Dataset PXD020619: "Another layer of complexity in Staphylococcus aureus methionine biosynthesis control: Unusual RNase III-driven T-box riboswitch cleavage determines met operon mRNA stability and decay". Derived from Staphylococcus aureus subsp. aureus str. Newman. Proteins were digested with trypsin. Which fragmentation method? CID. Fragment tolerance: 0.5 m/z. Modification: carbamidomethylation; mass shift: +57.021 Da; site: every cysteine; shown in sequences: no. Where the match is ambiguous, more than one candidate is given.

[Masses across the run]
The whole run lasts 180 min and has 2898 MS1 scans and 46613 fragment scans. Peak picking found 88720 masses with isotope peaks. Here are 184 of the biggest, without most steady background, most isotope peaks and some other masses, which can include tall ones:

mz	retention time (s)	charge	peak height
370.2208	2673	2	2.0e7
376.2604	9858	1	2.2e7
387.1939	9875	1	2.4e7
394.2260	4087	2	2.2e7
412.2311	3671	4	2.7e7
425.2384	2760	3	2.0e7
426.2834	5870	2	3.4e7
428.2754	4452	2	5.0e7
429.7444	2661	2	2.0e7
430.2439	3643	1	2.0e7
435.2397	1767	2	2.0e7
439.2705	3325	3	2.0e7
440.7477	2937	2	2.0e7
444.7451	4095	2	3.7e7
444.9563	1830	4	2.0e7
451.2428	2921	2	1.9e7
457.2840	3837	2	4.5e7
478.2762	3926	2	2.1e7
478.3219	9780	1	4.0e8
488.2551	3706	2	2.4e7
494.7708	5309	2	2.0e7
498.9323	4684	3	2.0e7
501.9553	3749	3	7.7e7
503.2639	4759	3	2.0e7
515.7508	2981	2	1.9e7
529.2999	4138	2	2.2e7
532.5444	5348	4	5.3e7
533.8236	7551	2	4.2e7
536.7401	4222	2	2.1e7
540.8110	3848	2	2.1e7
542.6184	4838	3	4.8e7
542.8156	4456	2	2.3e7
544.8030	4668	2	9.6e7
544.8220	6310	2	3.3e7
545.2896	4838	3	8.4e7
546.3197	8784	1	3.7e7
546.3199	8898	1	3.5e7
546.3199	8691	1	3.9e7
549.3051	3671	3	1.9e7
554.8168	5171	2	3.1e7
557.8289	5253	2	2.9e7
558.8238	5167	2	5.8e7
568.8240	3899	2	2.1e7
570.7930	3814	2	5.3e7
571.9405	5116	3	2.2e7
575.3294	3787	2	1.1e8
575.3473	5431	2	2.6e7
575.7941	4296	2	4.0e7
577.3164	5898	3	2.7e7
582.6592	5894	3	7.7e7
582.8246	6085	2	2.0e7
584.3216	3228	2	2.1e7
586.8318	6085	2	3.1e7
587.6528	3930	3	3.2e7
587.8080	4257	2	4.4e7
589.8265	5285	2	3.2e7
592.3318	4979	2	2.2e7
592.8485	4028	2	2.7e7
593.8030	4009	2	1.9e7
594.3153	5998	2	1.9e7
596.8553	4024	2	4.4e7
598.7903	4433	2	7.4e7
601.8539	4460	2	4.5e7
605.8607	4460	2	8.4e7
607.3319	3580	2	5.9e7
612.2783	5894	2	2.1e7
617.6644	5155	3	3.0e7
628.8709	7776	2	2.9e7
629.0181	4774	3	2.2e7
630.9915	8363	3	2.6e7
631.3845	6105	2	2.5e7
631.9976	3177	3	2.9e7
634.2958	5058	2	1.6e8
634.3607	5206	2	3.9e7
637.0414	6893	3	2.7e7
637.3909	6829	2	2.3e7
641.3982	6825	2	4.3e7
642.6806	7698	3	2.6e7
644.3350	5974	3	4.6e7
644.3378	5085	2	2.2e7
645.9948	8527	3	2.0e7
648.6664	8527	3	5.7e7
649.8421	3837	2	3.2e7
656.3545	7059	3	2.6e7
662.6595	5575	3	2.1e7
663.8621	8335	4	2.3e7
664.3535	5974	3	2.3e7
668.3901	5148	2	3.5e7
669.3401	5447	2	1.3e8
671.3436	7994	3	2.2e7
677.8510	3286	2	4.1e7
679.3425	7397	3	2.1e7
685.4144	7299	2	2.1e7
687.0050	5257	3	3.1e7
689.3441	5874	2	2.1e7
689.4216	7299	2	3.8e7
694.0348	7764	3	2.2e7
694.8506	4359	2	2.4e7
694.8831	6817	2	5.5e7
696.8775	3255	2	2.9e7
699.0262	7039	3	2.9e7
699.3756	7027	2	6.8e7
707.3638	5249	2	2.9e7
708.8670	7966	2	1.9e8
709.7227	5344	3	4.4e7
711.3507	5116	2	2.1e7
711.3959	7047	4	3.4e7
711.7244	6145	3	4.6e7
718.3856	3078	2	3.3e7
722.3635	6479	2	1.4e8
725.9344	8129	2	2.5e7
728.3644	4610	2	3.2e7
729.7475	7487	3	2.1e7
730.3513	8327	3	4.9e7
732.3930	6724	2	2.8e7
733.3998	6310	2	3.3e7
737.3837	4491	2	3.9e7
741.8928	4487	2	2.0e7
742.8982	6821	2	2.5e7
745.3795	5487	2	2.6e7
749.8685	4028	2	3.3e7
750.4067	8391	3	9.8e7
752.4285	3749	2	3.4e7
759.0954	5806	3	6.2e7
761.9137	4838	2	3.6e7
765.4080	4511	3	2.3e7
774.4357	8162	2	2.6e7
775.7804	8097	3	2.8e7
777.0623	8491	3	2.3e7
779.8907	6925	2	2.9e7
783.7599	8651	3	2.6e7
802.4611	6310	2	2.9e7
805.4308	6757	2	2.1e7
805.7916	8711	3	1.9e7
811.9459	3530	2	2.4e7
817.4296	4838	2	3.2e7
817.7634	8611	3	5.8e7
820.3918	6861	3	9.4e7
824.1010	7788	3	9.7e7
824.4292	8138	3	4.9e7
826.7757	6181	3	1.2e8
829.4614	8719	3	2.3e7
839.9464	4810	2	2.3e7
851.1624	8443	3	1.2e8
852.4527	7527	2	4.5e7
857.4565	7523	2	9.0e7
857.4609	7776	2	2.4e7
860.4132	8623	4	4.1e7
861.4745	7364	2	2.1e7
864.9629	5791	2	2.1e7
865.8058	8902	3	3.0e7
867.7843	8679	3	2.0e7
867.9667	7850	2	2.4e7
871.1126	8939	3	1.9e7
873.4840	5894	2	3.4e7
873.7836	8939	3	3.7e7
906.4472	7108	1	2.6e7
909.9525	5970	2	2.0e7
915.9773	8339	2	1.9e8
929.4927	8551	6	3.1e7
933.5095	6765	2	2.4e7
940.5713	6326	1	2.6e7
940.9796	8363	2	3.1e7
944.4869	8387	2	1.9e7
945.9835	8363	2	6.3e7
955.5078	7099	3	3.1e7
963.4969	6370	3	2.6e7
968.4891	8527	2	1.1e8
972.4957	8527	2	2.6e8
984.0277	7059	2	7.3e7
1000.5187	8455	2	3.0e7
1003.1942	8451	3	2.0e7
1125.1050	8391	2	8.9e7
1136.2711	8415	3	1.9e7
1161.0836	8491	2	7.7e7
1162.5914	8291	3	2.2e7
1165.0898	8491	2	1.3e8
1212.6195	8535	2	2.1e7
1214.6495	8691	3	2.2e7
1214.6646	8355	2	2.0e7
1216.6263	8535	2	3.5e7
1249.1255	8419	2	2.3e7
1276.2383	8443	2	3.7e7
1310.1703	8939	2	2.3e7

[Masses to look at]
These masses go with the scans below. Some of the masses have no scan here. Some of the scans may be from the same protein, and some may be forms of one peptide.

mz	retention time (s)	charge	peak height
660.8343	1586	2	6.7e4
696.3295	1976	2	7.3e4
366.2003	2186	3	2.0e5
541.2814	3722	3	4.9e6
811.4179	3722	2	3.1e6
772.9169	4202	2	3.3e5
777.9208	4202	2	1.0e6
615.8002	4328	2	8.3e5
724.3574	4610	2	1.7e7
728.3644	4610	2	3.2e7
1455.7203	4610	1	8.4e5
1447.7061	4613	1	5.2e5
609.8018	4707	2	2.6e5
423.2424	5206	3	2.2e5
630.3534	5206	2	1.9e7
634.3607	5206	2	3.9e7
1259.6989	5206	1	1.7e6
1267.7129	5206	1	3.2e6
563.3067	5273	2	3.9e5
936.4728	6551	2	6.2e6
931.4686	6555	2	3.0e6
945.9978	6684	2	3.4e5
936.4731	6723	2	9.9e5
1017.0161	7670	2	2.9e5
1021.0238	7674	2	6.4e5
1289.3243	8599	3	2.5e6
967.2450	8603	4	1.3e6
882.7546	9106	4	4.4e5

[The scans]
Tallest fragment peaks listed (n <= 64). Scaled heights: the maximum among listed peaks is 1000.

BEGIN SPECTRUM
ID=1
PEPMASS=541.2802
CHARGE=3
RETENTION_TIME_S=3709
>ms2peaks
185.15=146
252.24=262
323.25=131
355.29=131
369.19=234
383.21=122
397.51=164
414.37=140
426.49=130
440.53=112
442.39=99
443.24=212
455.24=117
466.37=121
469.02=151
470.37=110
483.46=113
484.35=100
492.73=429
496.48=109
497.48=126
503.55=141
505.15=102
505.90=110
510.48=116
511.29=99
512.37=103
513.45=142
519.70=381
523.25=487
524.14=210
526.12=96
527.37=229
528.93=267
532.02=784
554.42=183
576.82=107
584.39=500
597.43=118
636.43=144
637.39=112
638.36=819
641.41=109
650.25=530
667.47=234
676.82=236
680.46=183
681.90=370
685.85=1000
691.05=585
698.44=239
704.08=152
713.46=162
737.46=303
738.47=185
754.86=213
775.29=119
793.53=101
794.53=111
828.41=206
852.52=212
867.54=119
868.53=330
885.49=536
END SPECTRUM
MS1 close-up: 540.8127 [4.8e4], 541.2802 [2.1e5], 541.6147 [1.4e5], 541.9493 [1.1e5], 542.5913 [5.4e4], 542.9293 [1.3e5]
Call: R(+10)GLETAVGDEGGFAPK(+8) (99%)
Peak assignments: 685.85: b14^2, 638.36: b6, 885.49: y9, 650.25: b13^2, 584.39: y6, 492.73: y10^2, 519.70: b10^2, 737.46: b7, 252.24: y2, 527.37: y5, 443.24: y9^2, 828.41: y8, 738.47: b7+i, 713.46: y7, 323.25: y3, 466.37: b4, 455.24: b9^2, 794.53: b8, 470.37: y4, 576.82: b12^2

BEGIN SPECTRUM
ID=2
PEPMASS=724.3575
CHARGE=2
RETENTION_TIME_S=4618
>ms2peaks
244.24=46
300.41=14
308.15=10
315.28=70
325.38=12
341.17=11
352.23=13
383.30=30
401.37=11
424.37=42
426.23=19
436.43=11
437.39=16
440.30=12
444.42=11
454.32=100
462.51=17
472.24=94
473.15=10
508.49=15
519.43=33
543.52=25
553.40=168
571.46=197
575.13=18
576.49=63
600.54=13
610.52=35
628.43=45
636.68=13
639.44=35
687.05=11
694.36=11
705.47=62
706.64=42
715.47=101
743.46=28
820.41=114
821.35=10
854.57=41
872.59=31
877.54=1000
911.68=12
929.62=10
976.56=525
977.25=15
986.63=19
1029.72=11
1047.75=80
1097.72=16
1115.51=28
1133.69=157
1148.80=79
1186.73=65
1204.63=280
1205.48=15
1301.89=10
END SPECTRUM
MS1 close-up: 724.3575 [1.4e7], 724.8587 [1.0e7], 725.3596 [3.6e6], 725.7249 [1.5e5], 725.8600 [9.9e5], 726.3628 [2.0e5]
Call: GLETAVGDEGGFAPK (99%)
Peak assignments: 877.54: y9, 976.56: y10, 1204.63: b13, 571.46: b6, 553.40: b6-18, 1133.69: b12, 820.41: y8, 715.47: p-18^2, 454.32: b5-18, 472.24: b5, 1047.75: y11, 1148.80: y12, 315.28: y3, 1186.73: b13-18, 576.49: y6, 705.47: y7, 244.24: y2, 628.43: b7, 854.57: b9-18, 639.44: y13^2, 610.52: b7-18, 519.43: y5, 872.59: b9, 383.30: b4-18, 1115.51: b12-18, 743.46: b8, 543.52: a6, 1205.48: b13+i, 473.15: b5+i, 821.35: y8+i

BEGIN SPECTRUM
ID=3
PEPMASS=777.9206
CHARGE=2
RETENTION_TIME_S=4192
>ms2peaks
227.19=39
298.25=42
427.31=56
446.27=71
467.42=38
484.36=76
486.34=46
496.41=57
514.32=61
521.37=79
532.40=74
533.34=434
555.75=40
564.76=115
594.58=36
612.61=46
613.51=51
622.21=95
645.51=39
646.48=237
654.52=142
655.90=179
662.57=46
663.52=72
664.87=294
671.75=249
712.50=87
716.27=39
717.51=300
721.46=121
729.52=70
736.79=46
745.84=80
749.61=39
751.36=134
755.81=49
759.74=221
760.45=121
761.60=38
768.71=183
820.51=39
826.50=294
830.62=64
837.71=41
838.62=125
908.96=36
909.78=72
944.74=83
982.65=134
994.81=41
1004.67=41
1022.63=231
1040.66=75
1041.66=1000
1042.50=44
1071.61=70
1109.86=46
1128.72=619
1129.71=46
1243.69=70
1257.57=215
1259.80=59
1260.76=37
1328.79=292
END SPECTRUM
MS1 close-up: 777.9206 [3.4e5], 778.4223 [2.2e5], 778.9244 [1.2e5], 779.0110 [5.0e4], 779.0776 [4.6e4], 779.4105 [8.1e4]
Call: ILAESPNLAISSSSR(+10) (99%)
Peak assignments: 1041.66: y10, 1128.72: y11, 533.34: y5, 717.51: y7, 664.87: y13^2, 1328.79: y13, 646.48: y6, 1022.63: b10, 1257.57: y12, 838.62: b8, 721.46: y14^2, 712.50: y14-18^2, 944.74: y9, 521.37: y10^2, 446.27: y4, 830.62: y8, 514.32: b5, 496.41: b5-18, 427.31: b4, 1109.86: b11, 1129.71: y11+i, 486.34: a5, 1042.50: y10+i, 298.25: b3, 1004.67: b10-18, 227.19: b2, 820.51: b8-18

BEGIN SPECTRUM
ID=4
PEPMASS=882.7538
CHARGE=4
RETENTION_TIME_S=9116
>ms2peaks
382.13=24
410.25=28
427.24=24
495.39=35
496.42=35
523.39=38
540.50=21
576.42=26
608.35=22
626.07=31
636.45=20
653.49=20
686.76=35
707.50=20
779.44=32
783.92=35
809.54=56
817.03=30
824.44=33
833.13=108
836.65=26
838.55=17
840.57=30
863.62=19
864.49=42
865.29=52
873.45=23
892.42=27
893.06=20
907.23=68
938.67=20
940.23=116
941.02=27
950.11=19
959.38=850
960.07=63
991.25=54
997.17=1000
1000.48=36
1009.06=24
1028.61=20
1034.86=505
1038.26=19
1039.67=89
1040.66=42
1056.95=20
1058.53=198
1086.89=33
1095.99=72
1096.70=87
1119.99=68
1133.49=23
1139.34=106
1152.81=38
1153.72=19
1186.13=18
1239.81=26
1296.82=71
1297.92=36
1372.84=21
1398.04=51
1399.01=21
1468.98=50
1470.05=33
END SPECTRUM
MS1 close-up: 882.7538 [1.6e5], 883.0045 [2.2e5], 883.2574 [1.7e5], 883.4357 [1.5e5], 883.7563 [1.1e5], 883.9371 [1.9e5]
Call: LGANAILGVSIAVAR(+10)AAADLLGQPLYK(+8)YLGGFNGK(+8) (99%)
Peak assignments: 997.17: y29^3, 959.38: y28^3, 1034.86: y30^3, 1058.53: y31^3, 940.23: y27^3, 1139.34: y34^3 or y21^2, 1096.70: y32^3, 809.54: b9, 523.39: b6-17, 410.25: b5-17, 427.24: b5, 1372.84: y12, 540.50: b6, 653.49: b7

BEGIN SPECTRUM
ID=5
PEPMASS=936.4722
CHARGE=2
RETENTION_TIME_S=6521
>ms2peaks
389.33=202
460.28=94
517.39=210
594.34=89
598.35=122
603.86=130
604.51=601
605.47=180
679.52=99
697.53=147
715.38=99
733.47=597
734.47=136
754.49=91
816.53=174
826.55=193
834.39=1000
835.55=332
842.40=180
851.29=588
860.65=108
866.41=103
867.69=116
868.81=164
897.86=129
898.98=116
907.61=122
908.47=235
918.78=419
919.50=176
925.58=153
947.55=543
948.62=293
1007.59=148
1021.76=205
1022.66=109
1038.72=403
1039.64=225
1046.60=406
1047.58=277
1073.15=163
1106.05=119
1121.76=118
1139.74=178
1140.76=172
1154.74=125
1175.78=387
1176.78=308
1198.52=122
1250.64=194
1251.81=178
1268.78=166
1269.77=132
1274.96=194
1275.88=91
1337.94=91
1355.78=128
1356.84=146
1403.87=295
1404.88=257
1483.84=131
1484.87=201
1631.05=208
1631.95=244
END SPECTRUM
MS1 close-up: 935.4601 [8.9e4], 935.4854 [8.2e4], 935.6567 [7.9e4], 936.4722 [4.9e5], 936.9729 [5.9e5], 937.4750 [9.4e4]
Call: GNPTVEVEVLTESGAFGR(+10) (99%)
Peak assignments: 834.39: y8, 604.51: y6, 733.47: y7, 851.29: y16^2, 947.55: y9, 1046.60: y10, 1038.72: b10, 1175.78: y11, 835.55: y8+i, 1176.78: y11+i, 1403.87: y13, 948.62: y9+i, 1047.58: y10+i, 1404.88: y13+i, 1631.95: b16+i, 1039.64: b10+i, 517.39: y5, 1631.05: b16, 1021.76: b10-17, 389.33: y3, 1484.87: y14-18, 1250.64: b12-18, 1274.96: y12, 826.55: b8, 605.47: y6+i, 1139.74: b11, 1251.81: b12-18+i, 816.53: y8-18, 1268.78: b12, 925.58: b9, 697.53: b7, 734.47: y7+i, 1269.77: b12+i, 1483.84: b15, 1355.78: b13, 907.61: b9-18, 598.35: b6, 1121.76: b11-18, 1022.66: b10-17+i, 679.52: b7-18, 715.38: y7-18, 460.28: y4, 1275.88: y12+i

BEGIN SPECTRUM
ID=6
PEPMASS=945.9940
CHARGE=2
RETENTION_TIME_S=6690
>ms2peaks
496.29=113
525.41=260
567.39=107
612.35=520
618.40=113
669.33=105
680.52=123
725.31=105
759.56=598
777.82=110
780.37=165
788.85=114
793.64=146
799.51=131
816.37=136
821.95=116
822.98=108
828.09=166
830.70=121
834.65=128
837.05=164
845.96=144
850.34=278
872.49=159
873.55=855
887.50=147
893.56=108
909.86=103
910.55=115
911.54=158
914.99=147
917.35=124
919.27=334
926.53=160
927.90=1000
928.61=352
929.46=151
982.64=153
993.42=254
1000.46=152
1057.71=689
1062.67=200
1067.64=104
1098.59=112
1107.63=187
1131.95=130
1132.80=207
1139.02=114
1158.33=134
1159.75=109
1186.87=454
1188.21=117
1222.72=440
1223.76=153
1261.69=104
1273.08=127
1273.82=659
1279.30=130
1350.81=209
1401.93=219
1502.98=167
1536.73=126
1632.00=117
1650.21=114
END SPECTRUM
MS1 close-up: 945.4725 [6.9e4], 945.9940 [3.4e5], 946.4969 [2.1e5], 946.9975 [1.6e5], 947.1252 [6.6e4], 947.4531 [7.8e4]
Call: ISTSTQSEIANFSGLLGR(+10) (99%)
Peak assignments: 873.55: y8, 1057.71: y10, 1273.82: y12, 759.56: y7, 612.35: y6, 1186.87: y11, 525.41: y5, 1401.93: y13, 1132.80: b11, 1502.98: y14, 816.37: b8-18, 834.65: b8, 1536.73: b15, 1632.00: b16-18, 618.40: b6, 1261.69: b12-18

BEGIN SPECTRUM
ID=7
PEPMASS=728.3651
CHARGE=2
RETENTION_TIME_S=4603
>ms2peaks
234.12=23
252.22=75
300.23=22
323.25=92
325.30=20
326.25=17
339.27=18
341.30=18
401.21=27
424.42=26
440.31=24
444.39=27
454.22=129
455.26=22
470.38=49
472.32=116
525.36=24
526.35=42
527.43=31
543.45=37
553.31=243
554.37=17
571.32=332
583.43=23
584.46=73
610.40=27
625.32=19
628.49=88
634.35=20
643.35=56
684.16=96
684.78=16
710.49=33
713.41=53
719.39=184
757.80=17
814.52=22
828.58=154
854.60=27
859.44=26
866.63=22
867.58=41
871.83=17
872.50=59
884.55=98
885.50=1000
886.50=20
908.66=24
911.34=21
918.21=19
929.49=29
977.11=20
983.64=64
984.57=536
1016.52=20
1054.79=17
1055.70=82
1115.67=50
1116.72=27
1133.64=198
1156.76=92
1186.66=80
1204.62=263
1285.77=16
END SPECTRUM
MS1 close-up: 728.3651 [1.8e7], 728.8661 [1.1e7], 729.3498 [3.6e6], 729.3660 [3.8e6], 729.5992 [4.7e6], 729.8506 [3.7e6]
Against scan 2, the neutral mass is about 8.02 Da heavier. Recurring here: that scan's b5, b6, b7, b9, b12 and b13. Shifted by that mass: scan 2's y2 to 252.22, y3 to 323.25, y5 to 527.43, y6 to 584.46, y7 to 713.41.
Call: GLETAVGDEGGFAPK(+8) (99%)
Peak assignments: 885.50: y9, 984.57: y10, 571.32: b6, 1204.62: b13, 553.31: b6-18, 1133.64: b12, 719.39: p-18^2, 828.58: y8, 454.22: b5-18, 472.32: b5, 323.25: y3, 1156.76: y12, 628.49: b7, 1055.70: y11, 1186.66: b13-18, 252.22: y2, 584.46: y6, 872.50: b9, 643.35: y13^2, 713.41: y7, 1115.67: b12-18, 470.38: y4, 867.58: y9-18, 543.45: a6, 527.43: y5, 929.49: b10, 854.60: b9-18, 610.40: b7-18, 401.21: b4, 1116.72: b12-18+i, 444.39: a5, 300.23: b3, 886.50: y9+i, 554.37: b6-18+i

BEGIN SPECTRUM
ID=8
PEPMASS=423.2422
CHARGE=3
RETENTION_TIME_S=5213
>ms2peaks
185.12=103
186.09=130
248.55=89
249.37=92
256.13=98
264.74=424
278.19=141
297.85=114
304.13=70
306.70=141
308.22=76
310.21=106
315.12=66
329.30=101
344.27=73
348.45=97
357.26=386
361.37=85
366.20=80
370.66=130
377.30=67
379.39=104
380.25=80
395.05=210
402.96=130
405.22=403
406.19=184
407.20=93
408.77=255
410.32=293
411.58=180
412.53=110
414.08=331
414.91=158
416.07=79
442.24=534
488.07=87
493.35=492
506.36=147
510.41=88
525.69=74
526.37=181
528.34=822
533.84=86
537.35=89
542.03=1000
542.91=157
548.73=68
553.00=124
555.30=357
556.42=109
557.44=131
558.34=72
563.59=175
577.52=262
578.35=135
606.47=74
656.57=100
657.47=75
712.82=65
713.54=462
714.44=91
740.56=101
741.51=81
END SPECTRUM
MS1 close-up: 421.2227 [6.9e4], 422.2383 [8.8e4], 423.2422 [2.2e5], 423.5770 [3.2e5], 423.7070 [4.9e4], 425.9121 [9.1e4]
Call: AAADLLGQPLYK(+8) (99%)
Peak assignments: 528.34: y4, 442.24: b5, 713.54: y6, 264.74: y4^2, 357.26: y6^2, 555.30: b6, 414.08: y7^2, 563.59: y10^2, 278.19: b6^2, 306.70: b7^2, 557.44: b11^2, 370.66: b8^2, 186.09: a3, 556.42: b6+i, 329.30: b4, 656.57: y5, 714.44: y6+i

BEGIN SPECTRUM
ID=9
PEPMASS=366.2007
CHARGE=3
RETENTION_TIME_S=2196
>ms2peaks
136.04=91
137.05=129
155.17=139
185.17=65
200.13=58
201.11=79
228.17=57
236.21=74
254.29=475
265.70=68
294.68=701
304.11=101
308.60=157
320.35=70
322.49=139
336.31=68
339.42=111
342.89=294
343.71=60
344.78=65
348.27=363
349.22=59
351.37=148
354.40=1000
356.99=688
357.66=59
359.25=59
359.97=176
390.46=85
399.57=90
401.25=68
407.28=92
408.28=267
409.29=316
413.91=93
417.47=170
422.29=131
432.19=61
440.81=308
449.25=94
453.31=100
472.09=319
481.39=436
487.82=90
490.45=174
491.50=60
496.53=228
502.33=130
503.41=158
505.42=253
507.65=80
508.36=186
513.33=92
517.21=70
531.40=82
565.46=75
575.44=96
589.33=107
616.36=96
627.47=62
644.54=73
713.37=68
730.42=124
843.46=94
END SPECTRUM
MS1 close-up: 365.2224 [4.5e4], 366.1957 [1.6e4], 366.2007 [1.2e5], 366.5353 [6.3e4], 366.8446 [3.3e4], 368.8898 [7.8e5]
Call: SEHVYNLVK(+8) (99%)
Peak assignments: 354.40: b3, 356.99: b6-18^2, 254.29: y2, 481.39: y4, 472.09: b8^2, 440.81: y7^2, 505.42: y8^2, 308.60: b5^2, 155.17: y1, 422.29: b7^2, 730.42: b6, 453.31: b4, 616.36: b5, 843.46: b7, 136.04: immonium Y, 236.21: y2-18, 644.54: y5, 336.31: b3-18, 713.37: b6-17, 627.47: y5-17

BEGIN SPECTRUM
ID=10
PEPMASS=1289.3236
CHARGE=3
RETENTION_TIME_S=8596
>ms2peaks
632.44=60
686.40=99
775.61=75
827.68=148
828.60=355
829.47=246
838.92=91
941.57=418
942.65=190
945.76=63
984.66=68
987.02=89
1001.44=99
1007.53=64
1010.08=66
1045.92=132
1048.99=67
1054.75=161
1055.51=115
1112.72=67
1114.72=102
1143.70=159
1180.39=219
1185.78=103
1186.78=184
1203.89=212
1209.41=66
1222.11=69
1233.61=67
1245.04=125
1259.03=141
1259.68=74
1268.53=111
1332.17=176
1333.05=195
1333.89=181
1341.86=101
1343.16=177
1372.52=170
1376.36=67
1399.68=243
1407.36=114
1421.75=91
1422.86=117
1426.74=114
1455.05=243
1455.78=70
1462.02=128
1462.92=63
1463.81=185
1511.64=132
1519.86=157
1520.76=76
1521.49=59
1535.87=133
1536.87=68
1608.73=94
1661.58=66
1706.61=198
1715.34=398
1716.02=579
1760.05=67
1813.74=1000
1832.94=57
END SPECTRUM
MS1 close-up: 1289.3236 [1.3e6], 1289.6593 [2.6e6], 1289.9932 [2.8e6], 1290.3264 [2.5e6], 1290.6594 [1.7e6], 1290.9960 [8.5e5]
Call: QLPVPMMNIVNGGSHSDAPIAFQEFMILPVGATTFK(+8) (90%)
Peak assignments: 941.57: y9, 1715.34: y32^2, 828.60: y8, 829.47: y8+i, 1333.05: y12, 942.65: y9+i, 1333.89: y12+i, 1372.52: y26^2, 1054.75: y10, 1143.70: y32^3, 1519.86: b28^2, 1462.02: y13, 1185.78: y11, 1421.75: y27^2 or b14-17, 1760.05: b17-18, 1007.53: b9-17, 1462.92: y13+i, 632.44: y6

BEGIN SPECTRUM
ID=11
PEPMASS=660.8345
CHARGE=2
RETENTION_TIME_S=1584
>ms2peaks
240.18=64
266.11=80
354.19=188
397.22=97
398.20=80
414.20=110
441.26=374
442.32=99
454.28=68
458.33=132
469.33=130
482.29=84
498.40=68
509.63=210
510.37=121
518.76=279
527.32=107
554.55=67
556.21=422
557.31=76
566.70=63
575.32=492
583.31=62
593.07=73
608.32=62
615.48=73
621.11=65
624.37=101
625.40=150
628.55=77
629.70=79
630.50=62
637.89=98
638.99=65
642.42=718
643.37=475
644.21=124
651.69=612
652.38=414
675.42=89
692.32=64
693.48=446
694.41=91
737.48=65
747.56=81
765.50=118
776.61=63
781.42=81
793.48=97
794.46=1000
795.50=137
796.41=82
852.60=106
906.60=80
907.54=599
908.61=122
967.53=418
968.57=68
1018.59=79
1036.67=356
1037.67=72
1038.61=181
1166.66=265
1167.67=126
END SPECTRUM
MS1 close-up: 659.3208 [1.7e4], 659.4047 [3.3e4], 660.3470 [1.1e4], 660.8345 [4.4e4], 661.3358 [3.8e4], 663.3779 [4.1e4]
Call: GNIEITHSDAQK(+8) (99%)
Peak assignments: 794.46: y7, 651.69: p-18^2, 907.54: y8, 575.32: y10^2, 693.48: y6, 556.21: y5, 967.53: b9, 1036.67: y9, 518.76: y9^2, 1166.66: b11, 354.19: y3, 1038.61: b10, 795.50: y7+i, 469.33: y4, 1167.67: b11+i, 908.61: y8+i, 510.37: b5-17, 765.50: b7, 414.20: b4, 527.32: b5, 852.60: b8, 397.22: b4-17, 694.41: y6+i, 675.42: y6-18, 1018.59: y9-18, 628.55: b6, 557.31: y5+i, 1037.67: y9+i, 454.28: y8^2, 968.57: b9+i, 737.48: a7

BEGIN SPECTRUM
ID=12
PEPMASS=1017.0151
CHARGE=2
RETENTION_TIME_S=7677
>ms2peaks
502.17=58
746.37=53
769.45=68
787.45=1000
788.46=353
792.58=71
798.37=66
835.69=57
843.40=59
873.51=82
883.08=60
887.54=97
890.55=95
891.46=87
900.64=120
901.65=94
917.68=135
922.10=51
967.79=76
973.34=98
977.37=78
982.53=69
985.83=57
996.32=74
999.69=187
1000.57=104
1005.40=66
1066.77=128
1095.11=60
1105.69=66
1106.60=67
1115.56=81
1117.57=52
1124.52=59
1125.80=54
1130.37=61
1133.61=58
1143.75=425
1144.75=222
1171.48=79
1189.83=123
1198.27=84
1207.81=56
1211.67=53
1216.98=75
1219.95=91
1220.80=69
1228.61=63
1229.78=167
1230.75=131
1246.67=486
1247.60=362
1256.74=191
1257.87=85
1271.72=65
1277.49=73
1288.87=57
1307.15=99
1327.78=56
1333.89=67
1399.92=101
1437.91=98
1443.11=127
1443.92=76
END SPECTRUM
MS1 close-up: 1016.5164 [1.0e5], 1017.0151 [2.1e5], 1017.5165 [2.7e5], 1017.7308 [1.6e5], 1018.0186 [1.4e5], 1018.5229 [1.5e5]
Call: VVDNYDAIENIPGELIMK (90%)
Peak assignments: 787.45: y7, 1246.67: b11, 1143.75: y10, 1247.60: b11+i, 788.46: y7+i, 1144.75: y10+i, 1256.74: y11, 900.64: y8, 890.55: b8, 1257.87: y11+i, 873.51: b8-17, 1115.56: b10-18, 769.45: y7-18, 1105.69: a10, 1228.61: b11-18, 1133.61: b10, 1327.78: y12, 1125.80: y10-18

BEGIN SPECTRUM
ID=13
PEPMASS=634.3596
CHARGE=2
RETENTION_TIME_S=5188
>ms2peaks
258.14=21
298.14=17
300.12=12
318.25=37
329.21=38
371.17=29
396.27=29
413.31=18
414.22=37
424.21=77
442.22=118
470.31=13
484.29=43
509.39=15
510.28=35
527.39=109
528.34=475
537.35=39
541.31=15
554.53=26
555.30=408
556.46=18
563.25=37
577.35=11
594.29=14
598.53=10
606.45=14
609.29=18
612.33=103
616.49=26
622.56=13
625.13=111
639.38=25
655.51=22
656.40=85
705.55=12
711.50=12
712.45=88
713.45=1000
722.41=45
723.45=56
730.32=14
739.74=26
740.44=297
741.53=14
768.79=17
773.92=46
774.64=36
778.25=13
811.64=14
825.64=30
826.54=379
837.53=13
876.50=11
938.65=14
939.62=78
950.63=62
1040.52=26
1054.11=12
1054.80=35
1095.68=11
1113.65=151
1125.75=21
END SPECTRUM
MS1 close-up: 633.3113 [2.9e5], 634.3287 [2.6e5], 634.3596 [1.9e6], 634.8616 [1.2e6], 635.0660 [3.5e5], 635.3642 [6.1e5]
The same neutral mass as scan 8, in a different charge state and at about the same time. Shared peaks include scan 8's b4, b5, b6, y4, y5 and y6.
Call: AAADLLGQPLYK(+8) (99%)
Peak assignments: 713.45: y6, 528.34: y4, 555.30: b6, 826.54: y7, 740.44: b8, 1113.65: b11, 442.22: b5, 625.13: p-18^2, 527.39: a6, 612.33: b7, 712.45: a8, 656.40: y5, 939.62: y8, 424.21: b5-18, 950.63: b10, 723.45: b8-17, 722.41: b8-18, 537.35: b6-18, 329.21: b4, 318.25: y2, 510.28: y4-18, 639.38: y5-17, 1125.75: y10, 556.46: b6+i, 741.53: b8+i, 837.53: b9

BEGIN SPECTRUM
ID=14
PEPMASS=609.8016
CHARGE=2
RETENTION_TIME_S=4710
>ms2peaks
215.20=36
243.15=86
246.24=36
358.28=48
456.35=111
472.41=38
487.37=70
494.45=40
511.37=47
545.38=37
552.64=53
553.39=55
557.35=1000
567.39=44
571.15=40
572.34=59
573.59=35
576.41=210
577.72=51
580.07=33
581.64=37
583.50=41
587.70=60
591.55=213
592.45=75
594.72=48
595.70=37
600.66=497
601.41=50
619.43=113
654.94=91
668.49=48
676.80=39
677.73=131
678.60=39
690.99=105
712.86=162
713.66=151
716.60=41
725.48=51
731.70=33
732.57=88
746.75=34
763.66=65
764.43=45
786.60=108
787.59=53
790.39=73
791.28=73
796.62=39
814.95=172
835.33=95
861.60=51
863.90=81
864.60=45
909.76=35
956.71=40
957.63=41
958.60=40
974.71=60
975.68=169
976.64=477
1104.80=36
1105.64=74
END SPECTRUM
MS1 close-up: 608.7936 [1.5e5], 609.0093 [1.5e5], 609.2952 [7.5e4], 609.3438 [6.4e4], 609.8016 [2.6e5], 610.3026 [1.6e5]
Call: IEDELYETAK(+8) (99%)
Peak assignments: 600.66: p-18^2, 976.64: y8, 975.68: b8-18, 619.43: y5, 456.35: y4, 732.57: y6, 243.15: b2, 1105.64: y9, 487.37: b4, 553.39: y9^2, 861.60: y7, 358.28: b3, 215.20: a2

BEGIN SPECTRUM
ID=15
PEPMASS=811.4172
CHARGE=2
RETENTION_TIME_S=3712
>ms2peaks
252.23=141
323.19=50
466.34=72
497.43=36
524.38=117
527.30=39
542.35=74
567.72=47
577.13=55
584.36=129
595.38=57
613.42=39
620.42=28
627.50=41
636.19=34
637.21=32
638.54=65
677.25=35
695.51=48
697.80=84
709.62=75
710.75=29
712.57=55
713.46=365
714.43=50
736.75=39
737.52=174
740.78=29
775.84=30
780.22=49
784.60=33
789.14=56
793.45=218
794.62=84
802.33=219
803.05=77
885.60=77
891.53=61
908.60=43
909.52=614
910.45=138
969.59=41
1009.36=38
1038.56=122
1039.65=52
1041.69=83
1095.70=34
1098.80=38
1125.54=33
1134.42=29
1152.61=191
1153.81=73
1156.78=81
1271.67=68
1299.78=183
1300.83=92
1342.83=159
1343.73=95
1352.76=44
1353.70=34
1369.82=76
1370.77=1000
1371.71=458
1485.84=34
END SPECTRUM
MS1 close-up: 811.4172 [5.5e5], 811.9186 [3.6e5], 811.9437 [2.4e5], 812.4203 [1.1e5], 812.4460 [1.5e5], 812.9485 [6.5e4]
The same neutral mass as scan 1, in a different charge state and at about the same time. The peaks in common include scan 1's b6, b7, y2, y3, y5, y6, y7 and y9.
Call: R(+10)GLETAVGDEGGFAPK(+8) (99%)
Peak assignments: 1370.77: b14, 909.52: b9, 1371.71: b14+i, 713.46: y7, 802.33: p-18^2, 1152.61: b12, 1299.78: b13, 737.52: b7, 1342.83: a14, 252.23: y2, 910.45: b9+i, 584.36: y6, 1038.56: b10, 1300.83: b13+i, 1156.78: y12, 885.60: y9, 709.62: a7, 1153.81: b12+i, 466.34: b4, 1271.67: a13, 638.54: b6, 891.53: b9-18, 1039.65: b10+i, 323.19: y3, 714.43: y7+i, 695.51: y7-18, 1352.76: b14-18, 527.30: y5, 1095.70: b11, 620.42: b6-18

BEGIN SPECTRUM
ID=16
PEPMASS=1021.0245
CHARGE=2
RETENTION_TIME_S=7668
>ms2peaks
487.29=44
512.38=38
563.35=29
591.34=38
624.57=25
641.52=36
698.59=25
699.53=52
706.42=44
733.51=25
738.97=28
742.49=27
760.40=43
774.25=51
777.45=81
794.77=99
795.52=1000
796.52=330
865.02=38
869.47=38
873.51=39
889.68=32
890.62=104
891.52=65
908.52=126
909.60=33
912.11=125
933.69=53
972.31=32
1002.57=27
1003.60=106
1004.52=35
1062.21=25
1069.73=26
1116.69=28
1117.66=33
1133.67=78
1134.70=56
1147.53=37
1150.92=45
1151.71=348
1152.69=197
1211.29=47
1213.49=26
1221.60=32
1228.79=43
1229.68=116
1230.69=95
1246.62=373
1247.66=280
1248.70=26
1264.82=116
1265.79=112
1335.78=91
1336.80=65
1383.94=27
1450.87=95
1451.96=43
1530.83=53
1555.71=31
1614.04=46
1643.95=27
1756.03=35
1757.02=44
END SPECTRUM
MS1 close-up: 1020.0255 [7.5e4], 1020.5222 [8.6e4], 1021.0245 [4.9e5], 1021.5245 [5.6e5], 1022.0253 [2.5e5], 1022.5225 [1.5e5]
Compared with scan 12, this peptide measures about 8.02 Da heavier. The peaks in common include scan 12's b11. Moved by the same mass: that scan's y7 to 795.52, y8 to 908.52, y10 to 1151.71, y11 to 1264.82, y12 to 1335.78.
Call: VVDNYDAIENIPGELIMK(+8) (99%)
Peak assignments: 795.52: y7, 1246.62: b11, 1151.71: y10, 796.52: y7+i, 1247.66: b11+i, 1152.69: y10+i, 908.52: y8, 1229.68: b11-17, 1264.82: y11, 1265.79: y11+i, 890.62: y8-18 or b8, 1230.69: b11-17+i, 1450.87: y13, 1335.78: y12, 777.45: b7, 1336.80: y12+i, 1614.04: y14, 706.42: b6, 1757.02: b16+i, 1451.96: y13+i, 1228.79: b11-18, 760.40: b7-17, 873.51: b8-17, 591.34: b5, 512.38: y4, 641.52: y5, 1756.03: b16, 909.60: y8+i, 563.35: a5, 1116.69: b10-17, 1002.57: b9-17, 698.59: y6

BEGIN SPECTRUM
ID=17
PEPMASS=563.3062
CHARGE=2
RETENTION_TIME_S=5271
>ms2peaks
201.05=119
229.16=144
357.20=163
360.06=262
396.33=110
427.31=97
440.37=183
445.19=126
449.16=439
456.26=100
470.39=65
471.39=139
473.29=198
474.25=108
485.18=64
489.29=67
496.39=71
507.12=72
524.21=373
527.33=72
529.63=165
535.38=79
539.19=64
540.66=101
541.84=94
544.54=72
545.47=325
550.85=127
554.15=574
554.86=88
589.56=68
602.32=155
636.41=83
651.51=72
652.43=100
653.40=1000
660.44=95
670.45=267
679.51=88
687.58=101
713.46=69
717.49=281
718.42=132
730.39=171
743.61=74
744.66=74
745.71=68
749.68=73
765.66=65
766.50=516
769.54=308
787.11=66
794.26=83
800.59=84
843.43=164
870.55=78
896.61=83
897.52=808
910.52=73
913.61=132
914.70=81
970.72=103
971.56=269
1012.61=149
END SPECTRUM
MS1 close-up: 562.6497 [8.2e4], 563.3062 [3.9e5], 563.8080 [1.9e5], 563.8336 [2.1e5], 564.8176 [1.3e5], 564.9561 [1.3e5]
Call: LDMLEQLQK(+8) (99%)
Peak assignments: 653.40: y5, 897.52: y7, 554.15: p-18^2, 766.50: y6, 449.16: y7^2, 524.21: y4, 971.56: b8, 360.06: b3, 473.29: b4, 730.39: b6, 843.43: b7, 602.32: b5, 1012.61: y8, 229.16: b2, 396.33: y3, 636.41: y5-17, 713.46: b6-17

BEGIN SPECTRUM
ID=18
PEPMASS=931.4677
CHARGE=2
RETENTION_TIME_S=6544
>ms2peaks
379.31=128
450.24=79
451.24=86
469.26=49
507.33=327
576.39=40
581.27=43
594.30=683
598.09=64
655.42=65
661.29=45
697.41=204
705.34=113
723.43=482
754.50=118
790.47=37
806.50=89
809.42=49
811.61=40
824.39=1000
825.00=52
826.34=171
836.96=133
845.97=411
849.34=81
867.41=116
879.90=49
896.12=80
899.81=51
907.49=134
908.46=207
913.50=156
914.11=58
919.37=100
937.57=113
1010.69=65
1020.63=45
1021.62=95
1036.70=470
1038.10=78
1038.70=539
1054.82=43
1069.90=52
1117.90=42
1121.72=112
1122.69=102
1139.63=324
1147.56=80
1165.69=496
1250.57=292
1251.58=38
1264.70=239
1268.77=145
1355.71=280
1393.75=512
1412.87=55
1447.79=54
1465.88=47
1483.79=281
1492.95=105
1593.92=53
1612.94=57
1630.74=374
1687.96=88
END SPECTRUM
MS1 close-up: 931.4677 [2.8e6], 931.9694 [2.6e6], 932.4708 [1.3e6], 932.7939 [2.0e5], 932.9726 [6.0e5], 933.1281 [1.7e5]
Relative to scan 5, the neutral mass is about 10.01 Da lighter. Recurring here: scan 5's b7, b8, b10, b11, b12, b13, b15 and b16. Moved by the same mass: that scan's y3 to 379.31, y4 to 450.24, y5 to 507.33, y6 to 594.30, y7 to 723.43.
Call: GNPTVEVEVLTESGAFGR (99%)
Peak assignments: 824.39: y8, 594.30: y6, 1038.70: b10, 1393.75: y13, 1165.69: y11, 723.43: y7, 1036.70: y10, 845.97: y16^2, 1630.74: b16, 507.33: y5, 1139.63: b11, 1483.79: b15, 1355.71: b13, 1264.70: y12, 908.46: b9-17, 697.41: b7, 826.34: b8, 1268.77: b12, 907.49: b9-18, 836.96: y16-18^2, 379.31: y3, 705.34: y7-18, 937.57: y9, 1121.72: b11-18, 1492.95: y14, 1021.62: b10-17, 806.50: y8-18, 1687.96: b17, 451.24: b5-18, 1147.56: y11-18, 450.24: y4, 1010.69: a10, 1612.94: b16-18, 1412.87: b14, 1593.92: y15, 809.42: b8-17, 469.26: b5, 1465.88: b15-18, 1020.63: b10-18, 581.27: b6-17, 576.39: y6-18

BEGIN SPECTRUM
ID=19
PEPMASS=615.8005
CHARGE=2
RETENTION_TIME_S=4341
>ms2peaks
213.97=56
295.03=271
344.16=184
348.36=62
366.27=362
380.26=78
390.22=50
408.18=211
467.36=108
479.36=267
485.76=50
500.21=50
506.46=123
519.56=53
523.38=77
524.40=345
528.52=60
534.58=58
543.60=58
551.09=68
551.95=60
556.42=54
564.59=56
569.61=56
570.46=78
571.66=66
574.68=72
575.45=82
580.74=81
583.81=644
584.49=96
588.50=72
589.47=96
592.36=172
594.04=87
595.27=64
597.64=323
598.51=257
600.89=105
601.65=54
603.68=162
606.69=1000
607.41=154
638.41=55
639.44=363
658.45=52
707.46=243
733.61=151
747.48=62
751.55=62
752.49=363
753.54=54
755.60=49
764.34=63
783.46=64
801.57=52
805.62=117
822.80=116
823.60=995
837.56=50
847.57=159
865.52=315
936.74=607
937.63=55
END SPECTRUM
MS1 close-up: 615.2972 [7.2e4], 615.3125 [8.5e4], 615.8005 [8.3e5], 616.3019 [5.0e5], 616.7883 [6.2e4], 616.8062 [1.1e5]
Call: M(ox)MISLDGTPNK(+8) (65%); or MM(ox)ISLDGTPNK(+8) (30%)
Peak assignments, taking the likeliest candidate: 606.69: p-18^2, 639.44: y6, 752.49: y7, 366.27: y3, 524.40: y5, 865.52: b8, 479.36: b4, 707.46: b6, 592.36: b5, 506.46: y5-18, 467.36: y4, 764.34: b7, 348.36: y3-18, 753.54: y7+i

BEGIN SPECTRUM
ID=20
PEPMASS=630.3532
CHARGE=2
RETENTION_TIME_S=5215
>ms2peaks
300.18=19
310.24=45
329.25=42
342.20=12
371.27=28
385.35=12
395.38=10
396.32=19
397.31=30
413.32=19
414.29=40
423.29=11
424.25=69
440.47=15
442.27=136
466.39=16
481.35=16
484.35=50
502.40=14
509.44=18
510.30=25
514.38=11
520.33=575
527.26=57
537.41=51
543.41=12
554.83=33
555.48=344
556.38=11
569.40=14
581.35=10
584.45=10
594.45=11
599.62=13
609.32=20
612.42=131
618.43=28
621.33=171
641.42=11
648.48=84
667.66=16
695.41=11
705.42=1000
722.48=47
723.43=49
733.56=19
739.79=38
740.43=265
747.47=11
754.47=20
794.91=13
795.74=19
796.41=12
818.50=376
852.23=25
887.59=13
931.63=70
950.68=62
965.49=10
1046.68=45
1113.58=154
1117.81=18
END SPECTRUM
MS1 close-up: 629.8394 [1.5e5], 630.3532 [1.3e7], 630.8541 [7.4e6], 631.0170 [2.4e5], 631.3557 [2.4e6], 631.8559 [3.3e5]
Compared with scan 13, the neutral mass is about 8.01 Da lighter. The peaks in common include that scan's b4, b5, b6, b7, b8, b10 and b11. Moved by the same mass: that scan's y2 to 310.24, y4 to 520.33, y5 to 648.48, y6 to 705.42, y7 to 818.50.
Call: AAADLLGQPLYK (99%)
Peak assignments: 705.42: y6, 520.33: y4, 818.50: y7, 555.48: b6, 740.43: b8, 621.33: p-18^2, 1113.58: b11, 442.27: b5, 612.42: b7, 648.48: y5, 931.63: y8, 424.25: b5-18, 950.68: b10, 537.41: b6-18, 723.43: b8-17, 722.48: b8-18, 1046.68: y9, 310.24: y2, 329.25: b4, 414.29: a5, 556.38: b6+i

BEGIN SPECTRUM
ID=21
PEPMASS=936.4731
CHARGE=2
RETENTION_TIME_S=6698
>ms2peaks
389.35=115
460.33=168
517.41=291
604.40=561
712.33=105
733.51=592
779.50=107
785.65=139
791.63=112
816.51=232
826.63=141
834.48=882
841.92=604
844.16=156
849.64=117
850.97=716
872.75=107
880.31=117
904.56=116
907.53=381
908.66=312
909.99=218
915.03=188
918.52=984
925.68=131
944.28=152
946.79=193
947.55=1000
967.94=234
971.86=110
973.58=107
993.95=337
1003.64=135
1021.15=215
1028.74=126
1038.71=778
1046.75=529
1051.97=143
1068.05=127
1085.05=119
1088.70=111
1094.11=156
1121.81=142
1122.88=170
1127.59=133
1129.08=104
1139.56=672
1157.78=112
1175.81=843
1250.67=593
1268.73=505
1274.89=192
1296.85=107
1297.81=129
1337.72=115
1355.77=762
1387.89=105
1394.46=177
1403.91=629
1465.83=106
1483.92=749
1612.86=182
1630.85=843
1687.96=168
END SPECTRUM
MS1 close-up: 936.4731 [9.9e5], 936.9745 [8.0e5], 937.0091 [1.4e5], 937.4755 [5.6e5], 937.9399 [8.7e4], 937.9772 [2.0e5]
Same precursor as scan 5, but 3 min later. The peaks in common include scan 5's y7, y8, y9, y10, y11, y12, y13 and y16^2.
Call: GNPTVEVEVLTESGAFGR(+10) (99%)
Peak assignments: 947.55: y9, 834.48: y8, 1175.81: y11, 1630.85: b16, 1038.71: b10, 1355.77: b13, 1483.92: b15, 850.97: y16^2, 1139.56: b11, 1403.91: y13, 1250.67: b12-18, 733.51: y7, 604.40: y6, 1046.75: y10, 1268.73: b12, 907.53: b9-18, 517.41: y5, 816.51: y8-18, 1274.89: y12, 1612.86: b16-18, 460.33: y4, 1687.96: b17, 1121.81: b11-18, 826.63: b8, 925.68: b9, 1028.74: y10-18, 1337.72: b13-18, 389.35: y3, 1157.78: y11-18, 1465.83: b15-18

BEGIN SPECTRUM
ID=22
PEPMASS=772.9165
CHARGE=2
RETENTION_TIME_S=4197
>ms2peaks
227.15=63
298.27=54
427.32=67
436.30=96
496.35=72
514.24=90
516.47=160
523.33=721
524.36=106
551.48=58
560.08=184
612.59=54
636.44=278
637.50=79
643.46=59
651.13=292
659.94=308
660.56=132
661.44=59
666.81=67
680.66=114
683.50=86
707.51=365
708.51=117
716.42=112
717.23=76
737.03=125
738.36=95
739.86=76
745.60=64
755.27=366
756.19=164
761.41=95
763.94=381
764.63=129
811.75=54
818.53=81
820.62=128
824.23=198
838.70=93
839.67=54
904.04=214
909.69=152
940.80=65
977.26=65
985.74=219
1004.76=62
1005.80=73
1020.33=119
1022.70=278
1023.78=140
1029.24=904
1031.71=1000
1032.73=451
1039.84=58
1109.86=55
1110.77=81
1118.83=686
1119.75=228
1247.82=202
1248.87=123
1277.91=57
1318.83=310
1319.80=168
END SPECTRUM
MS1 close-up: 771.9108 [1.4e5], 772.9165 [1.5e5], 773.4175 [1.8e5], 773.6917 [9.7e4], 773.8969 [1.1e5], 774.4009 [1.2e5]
Relative to scan 3, the neutral mass is about 10.01 Da lighter. Recurring here: that scan's b3, b4, b8, b10 and b11. Shifted by that mass: scan 3's y4 to 436.30, y5 to 523.33, y6 to 636.44, y7 to 707.51, y8 to 820.62.
Call: ILAESPNLAISSSSR (99%)
Peak assignments: 1031.71: y10, 523.33: y5, 1118.83: y11, 1032.73: y10+i, 763.94: p-18^2, 707.51: y7, 1318.83: y13, 659.94: y13^2, 651.13: y13-18^2, 636.44: y6, 1022.70: b10, 1119.75: y11+i, 1247.82: y12, 560.08: y11^2, 1319.80: y13+i, 516.47: y10^2, 909.69: b9, 1023.78: b10+i, 820.62: y8, 1248.87: y12+i, 524.36: y5+i, 436.30: y4, 838.70: b8, 637.50: y6+i, 1005.80: b10-17, 496.35: b5-18, 427.32: b4, 1004.76: b10-18, 1109.86: b11, 298.27: b3, 839.67: b8+i

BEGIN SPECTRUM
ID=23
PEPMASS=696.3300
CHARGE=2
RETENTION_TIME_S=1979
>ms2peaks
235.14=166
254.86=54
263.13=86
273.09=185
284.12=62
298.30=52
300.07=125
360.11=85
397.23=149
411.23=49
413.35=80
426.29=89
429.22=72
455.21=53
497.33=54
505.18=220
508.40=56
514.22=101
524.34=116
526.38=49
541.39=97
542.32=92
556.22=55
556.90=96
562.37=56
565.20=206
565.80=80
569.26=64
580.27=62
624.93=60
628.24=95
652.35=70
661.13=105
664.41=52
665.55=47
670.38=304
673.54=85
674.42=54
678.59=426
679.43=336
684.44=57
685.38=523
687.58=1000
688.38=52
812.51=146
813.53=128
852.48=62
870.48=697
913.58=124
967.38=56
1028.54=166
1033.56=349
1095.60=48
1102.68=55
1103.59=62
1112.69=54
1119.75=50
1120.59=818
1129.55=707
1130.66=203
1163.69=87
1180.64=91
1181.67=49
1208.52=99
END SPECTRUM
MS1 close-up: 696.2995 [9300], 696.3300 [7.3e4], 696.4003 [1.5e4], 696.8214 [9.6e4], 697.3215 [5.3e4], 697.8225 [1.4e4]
Call: YVTDTNENSGVGK(+8) (99%)
Peak assignments: 687.58: p-18^2, 1129.55: y11, 565.20: y11^2, 1130.66: y11+i, 235.14: a2, 1028.54: y10, 812.51: y8, 913.58: y9, 1180.64: b11, 1163.69: b11-17, 263.13: b2, 569.26: y6, 580.27: b5, 562.37: b5-18, 1112.69: y11-17, 455.21: y5, 1181.67: b11+i

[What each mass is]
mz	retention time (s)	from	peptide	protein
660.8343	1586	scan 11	GNIEITHSDAQK(+8)	Hydrolase, haloacid dehalogenase-like protein (A0A0H3KEM4)
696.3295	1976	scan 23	YVTDTNENSGVGK(+8)	Hydrolase, haloacid dehalogenase-like protein (A0A0H3KEM4)
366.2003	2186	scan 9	SEHVYNLVK(+8)	NADPH-dependent oxidoreductase (A0A0H3KED1)
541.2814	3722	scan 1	R(+10)GLETAVGDEGGFAPK(+8)	eno
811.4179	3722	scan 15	R(+10)GLETAVGDEGGFAPK(+8)	eno
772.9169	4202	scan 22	ILAESPNLAISSSSR	Hydrolase, haloacid dehalogenase-like protein (A0A0H3KEM4)
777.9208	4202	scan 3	ILAESPNLAISSSSR(+10)	Hydrolase, haloacid dehalogenase-like protein (A0A0H3KEM4)
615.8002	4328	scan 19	M(ox)MISLDGTPNK(+8) (site uncertain)	a variant or close relative of eno
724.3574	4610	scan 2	GLETAVGDEGGFAPK	eno
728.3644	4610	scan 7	GLETAVGDEGGFAPK(+8)	eno
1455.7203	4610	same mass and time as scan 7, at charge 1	GLETAVGDEGGFAPK(+8)	eno
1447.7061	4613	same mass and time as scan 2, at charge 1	GLETAVGDEGGFAPK	eno
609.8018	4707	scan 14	IEDELYETAK(+8)	a variant or close relative of eno
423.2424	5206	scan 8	AAADLLGQPLYK(+8)	eno
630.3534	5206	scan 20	AAADLLGQPLYK	eno
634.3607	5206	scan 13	AAADLLGQPLYK(+8)	eno
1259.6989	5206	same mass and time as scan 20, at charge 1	AAADLLGQPLYK	eno
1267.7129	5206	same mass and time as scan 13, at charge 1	AAADLLGQPLYK(+8)	eno
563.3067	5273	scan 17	LDMLEQLQK(+8)	NADPH-dependent oxidoreductase (A0A0H3KED1)
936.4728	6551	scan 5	GNPTVEVEVLTESGAFGR(+10)	eno
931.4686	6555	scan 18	GNPTVEVEVLTESGAFGR	eno
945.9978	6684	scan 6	ISTSTQSEIANFSGLLGR(+10)	ABC transporter ATP-binding protein (A0A0H3KEV4)
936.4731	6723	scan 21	GNPTVEVEVLTESGAFGR(+10)	eno
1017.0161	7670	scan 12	VVDNYDAIENIPGELIMK	Hydrolase, haloacid dehalogenase-like protein (A0A0H3KEM4)
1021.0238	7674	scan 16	VVDNYDAIENIPGELIMK(+8)	Hydrolase, haloacid dehalogenase-like protein (A0A0H3KEM4)
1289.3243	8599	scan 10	QLPVPMMNIVNGGSHSDAPIAFQEFMILPVGATTFK(+8)	eno
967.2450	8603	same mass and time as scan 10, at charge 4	QLPVPMMNIVNGGSHSDAPIAFQEFMILPVGATTFK(+8)	eno
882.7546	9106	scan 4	LGANAILGVSIAVAR(+10)AAADLLGQPLYK(+8)YLGGFNGK(+8)	eno

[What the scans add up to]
- Scans 1, 2, 4, 5, 7, 8, 10, 13, 14, 15, 18, 19, 20 and 21: 8 peptides of Enolase (eno, A6QF85) or of its close relatives.
- Scans 3, 11, 12, 16, 22 and 23: 4 peptides of Hydrolase, haloacid dehalogenase-like protein (NWMN_0521, A0A0H3KEM4). These scans cover residues 153-170, 187-213 and 266-278 of its 289 residues.
- Scans 9 and 17: 2 peptides of NADPH-dependent oxidoreductase (NWMN_0373, A0A0H3KED1). These scans cover residues 2-10 and 237-245 of its 251 residues.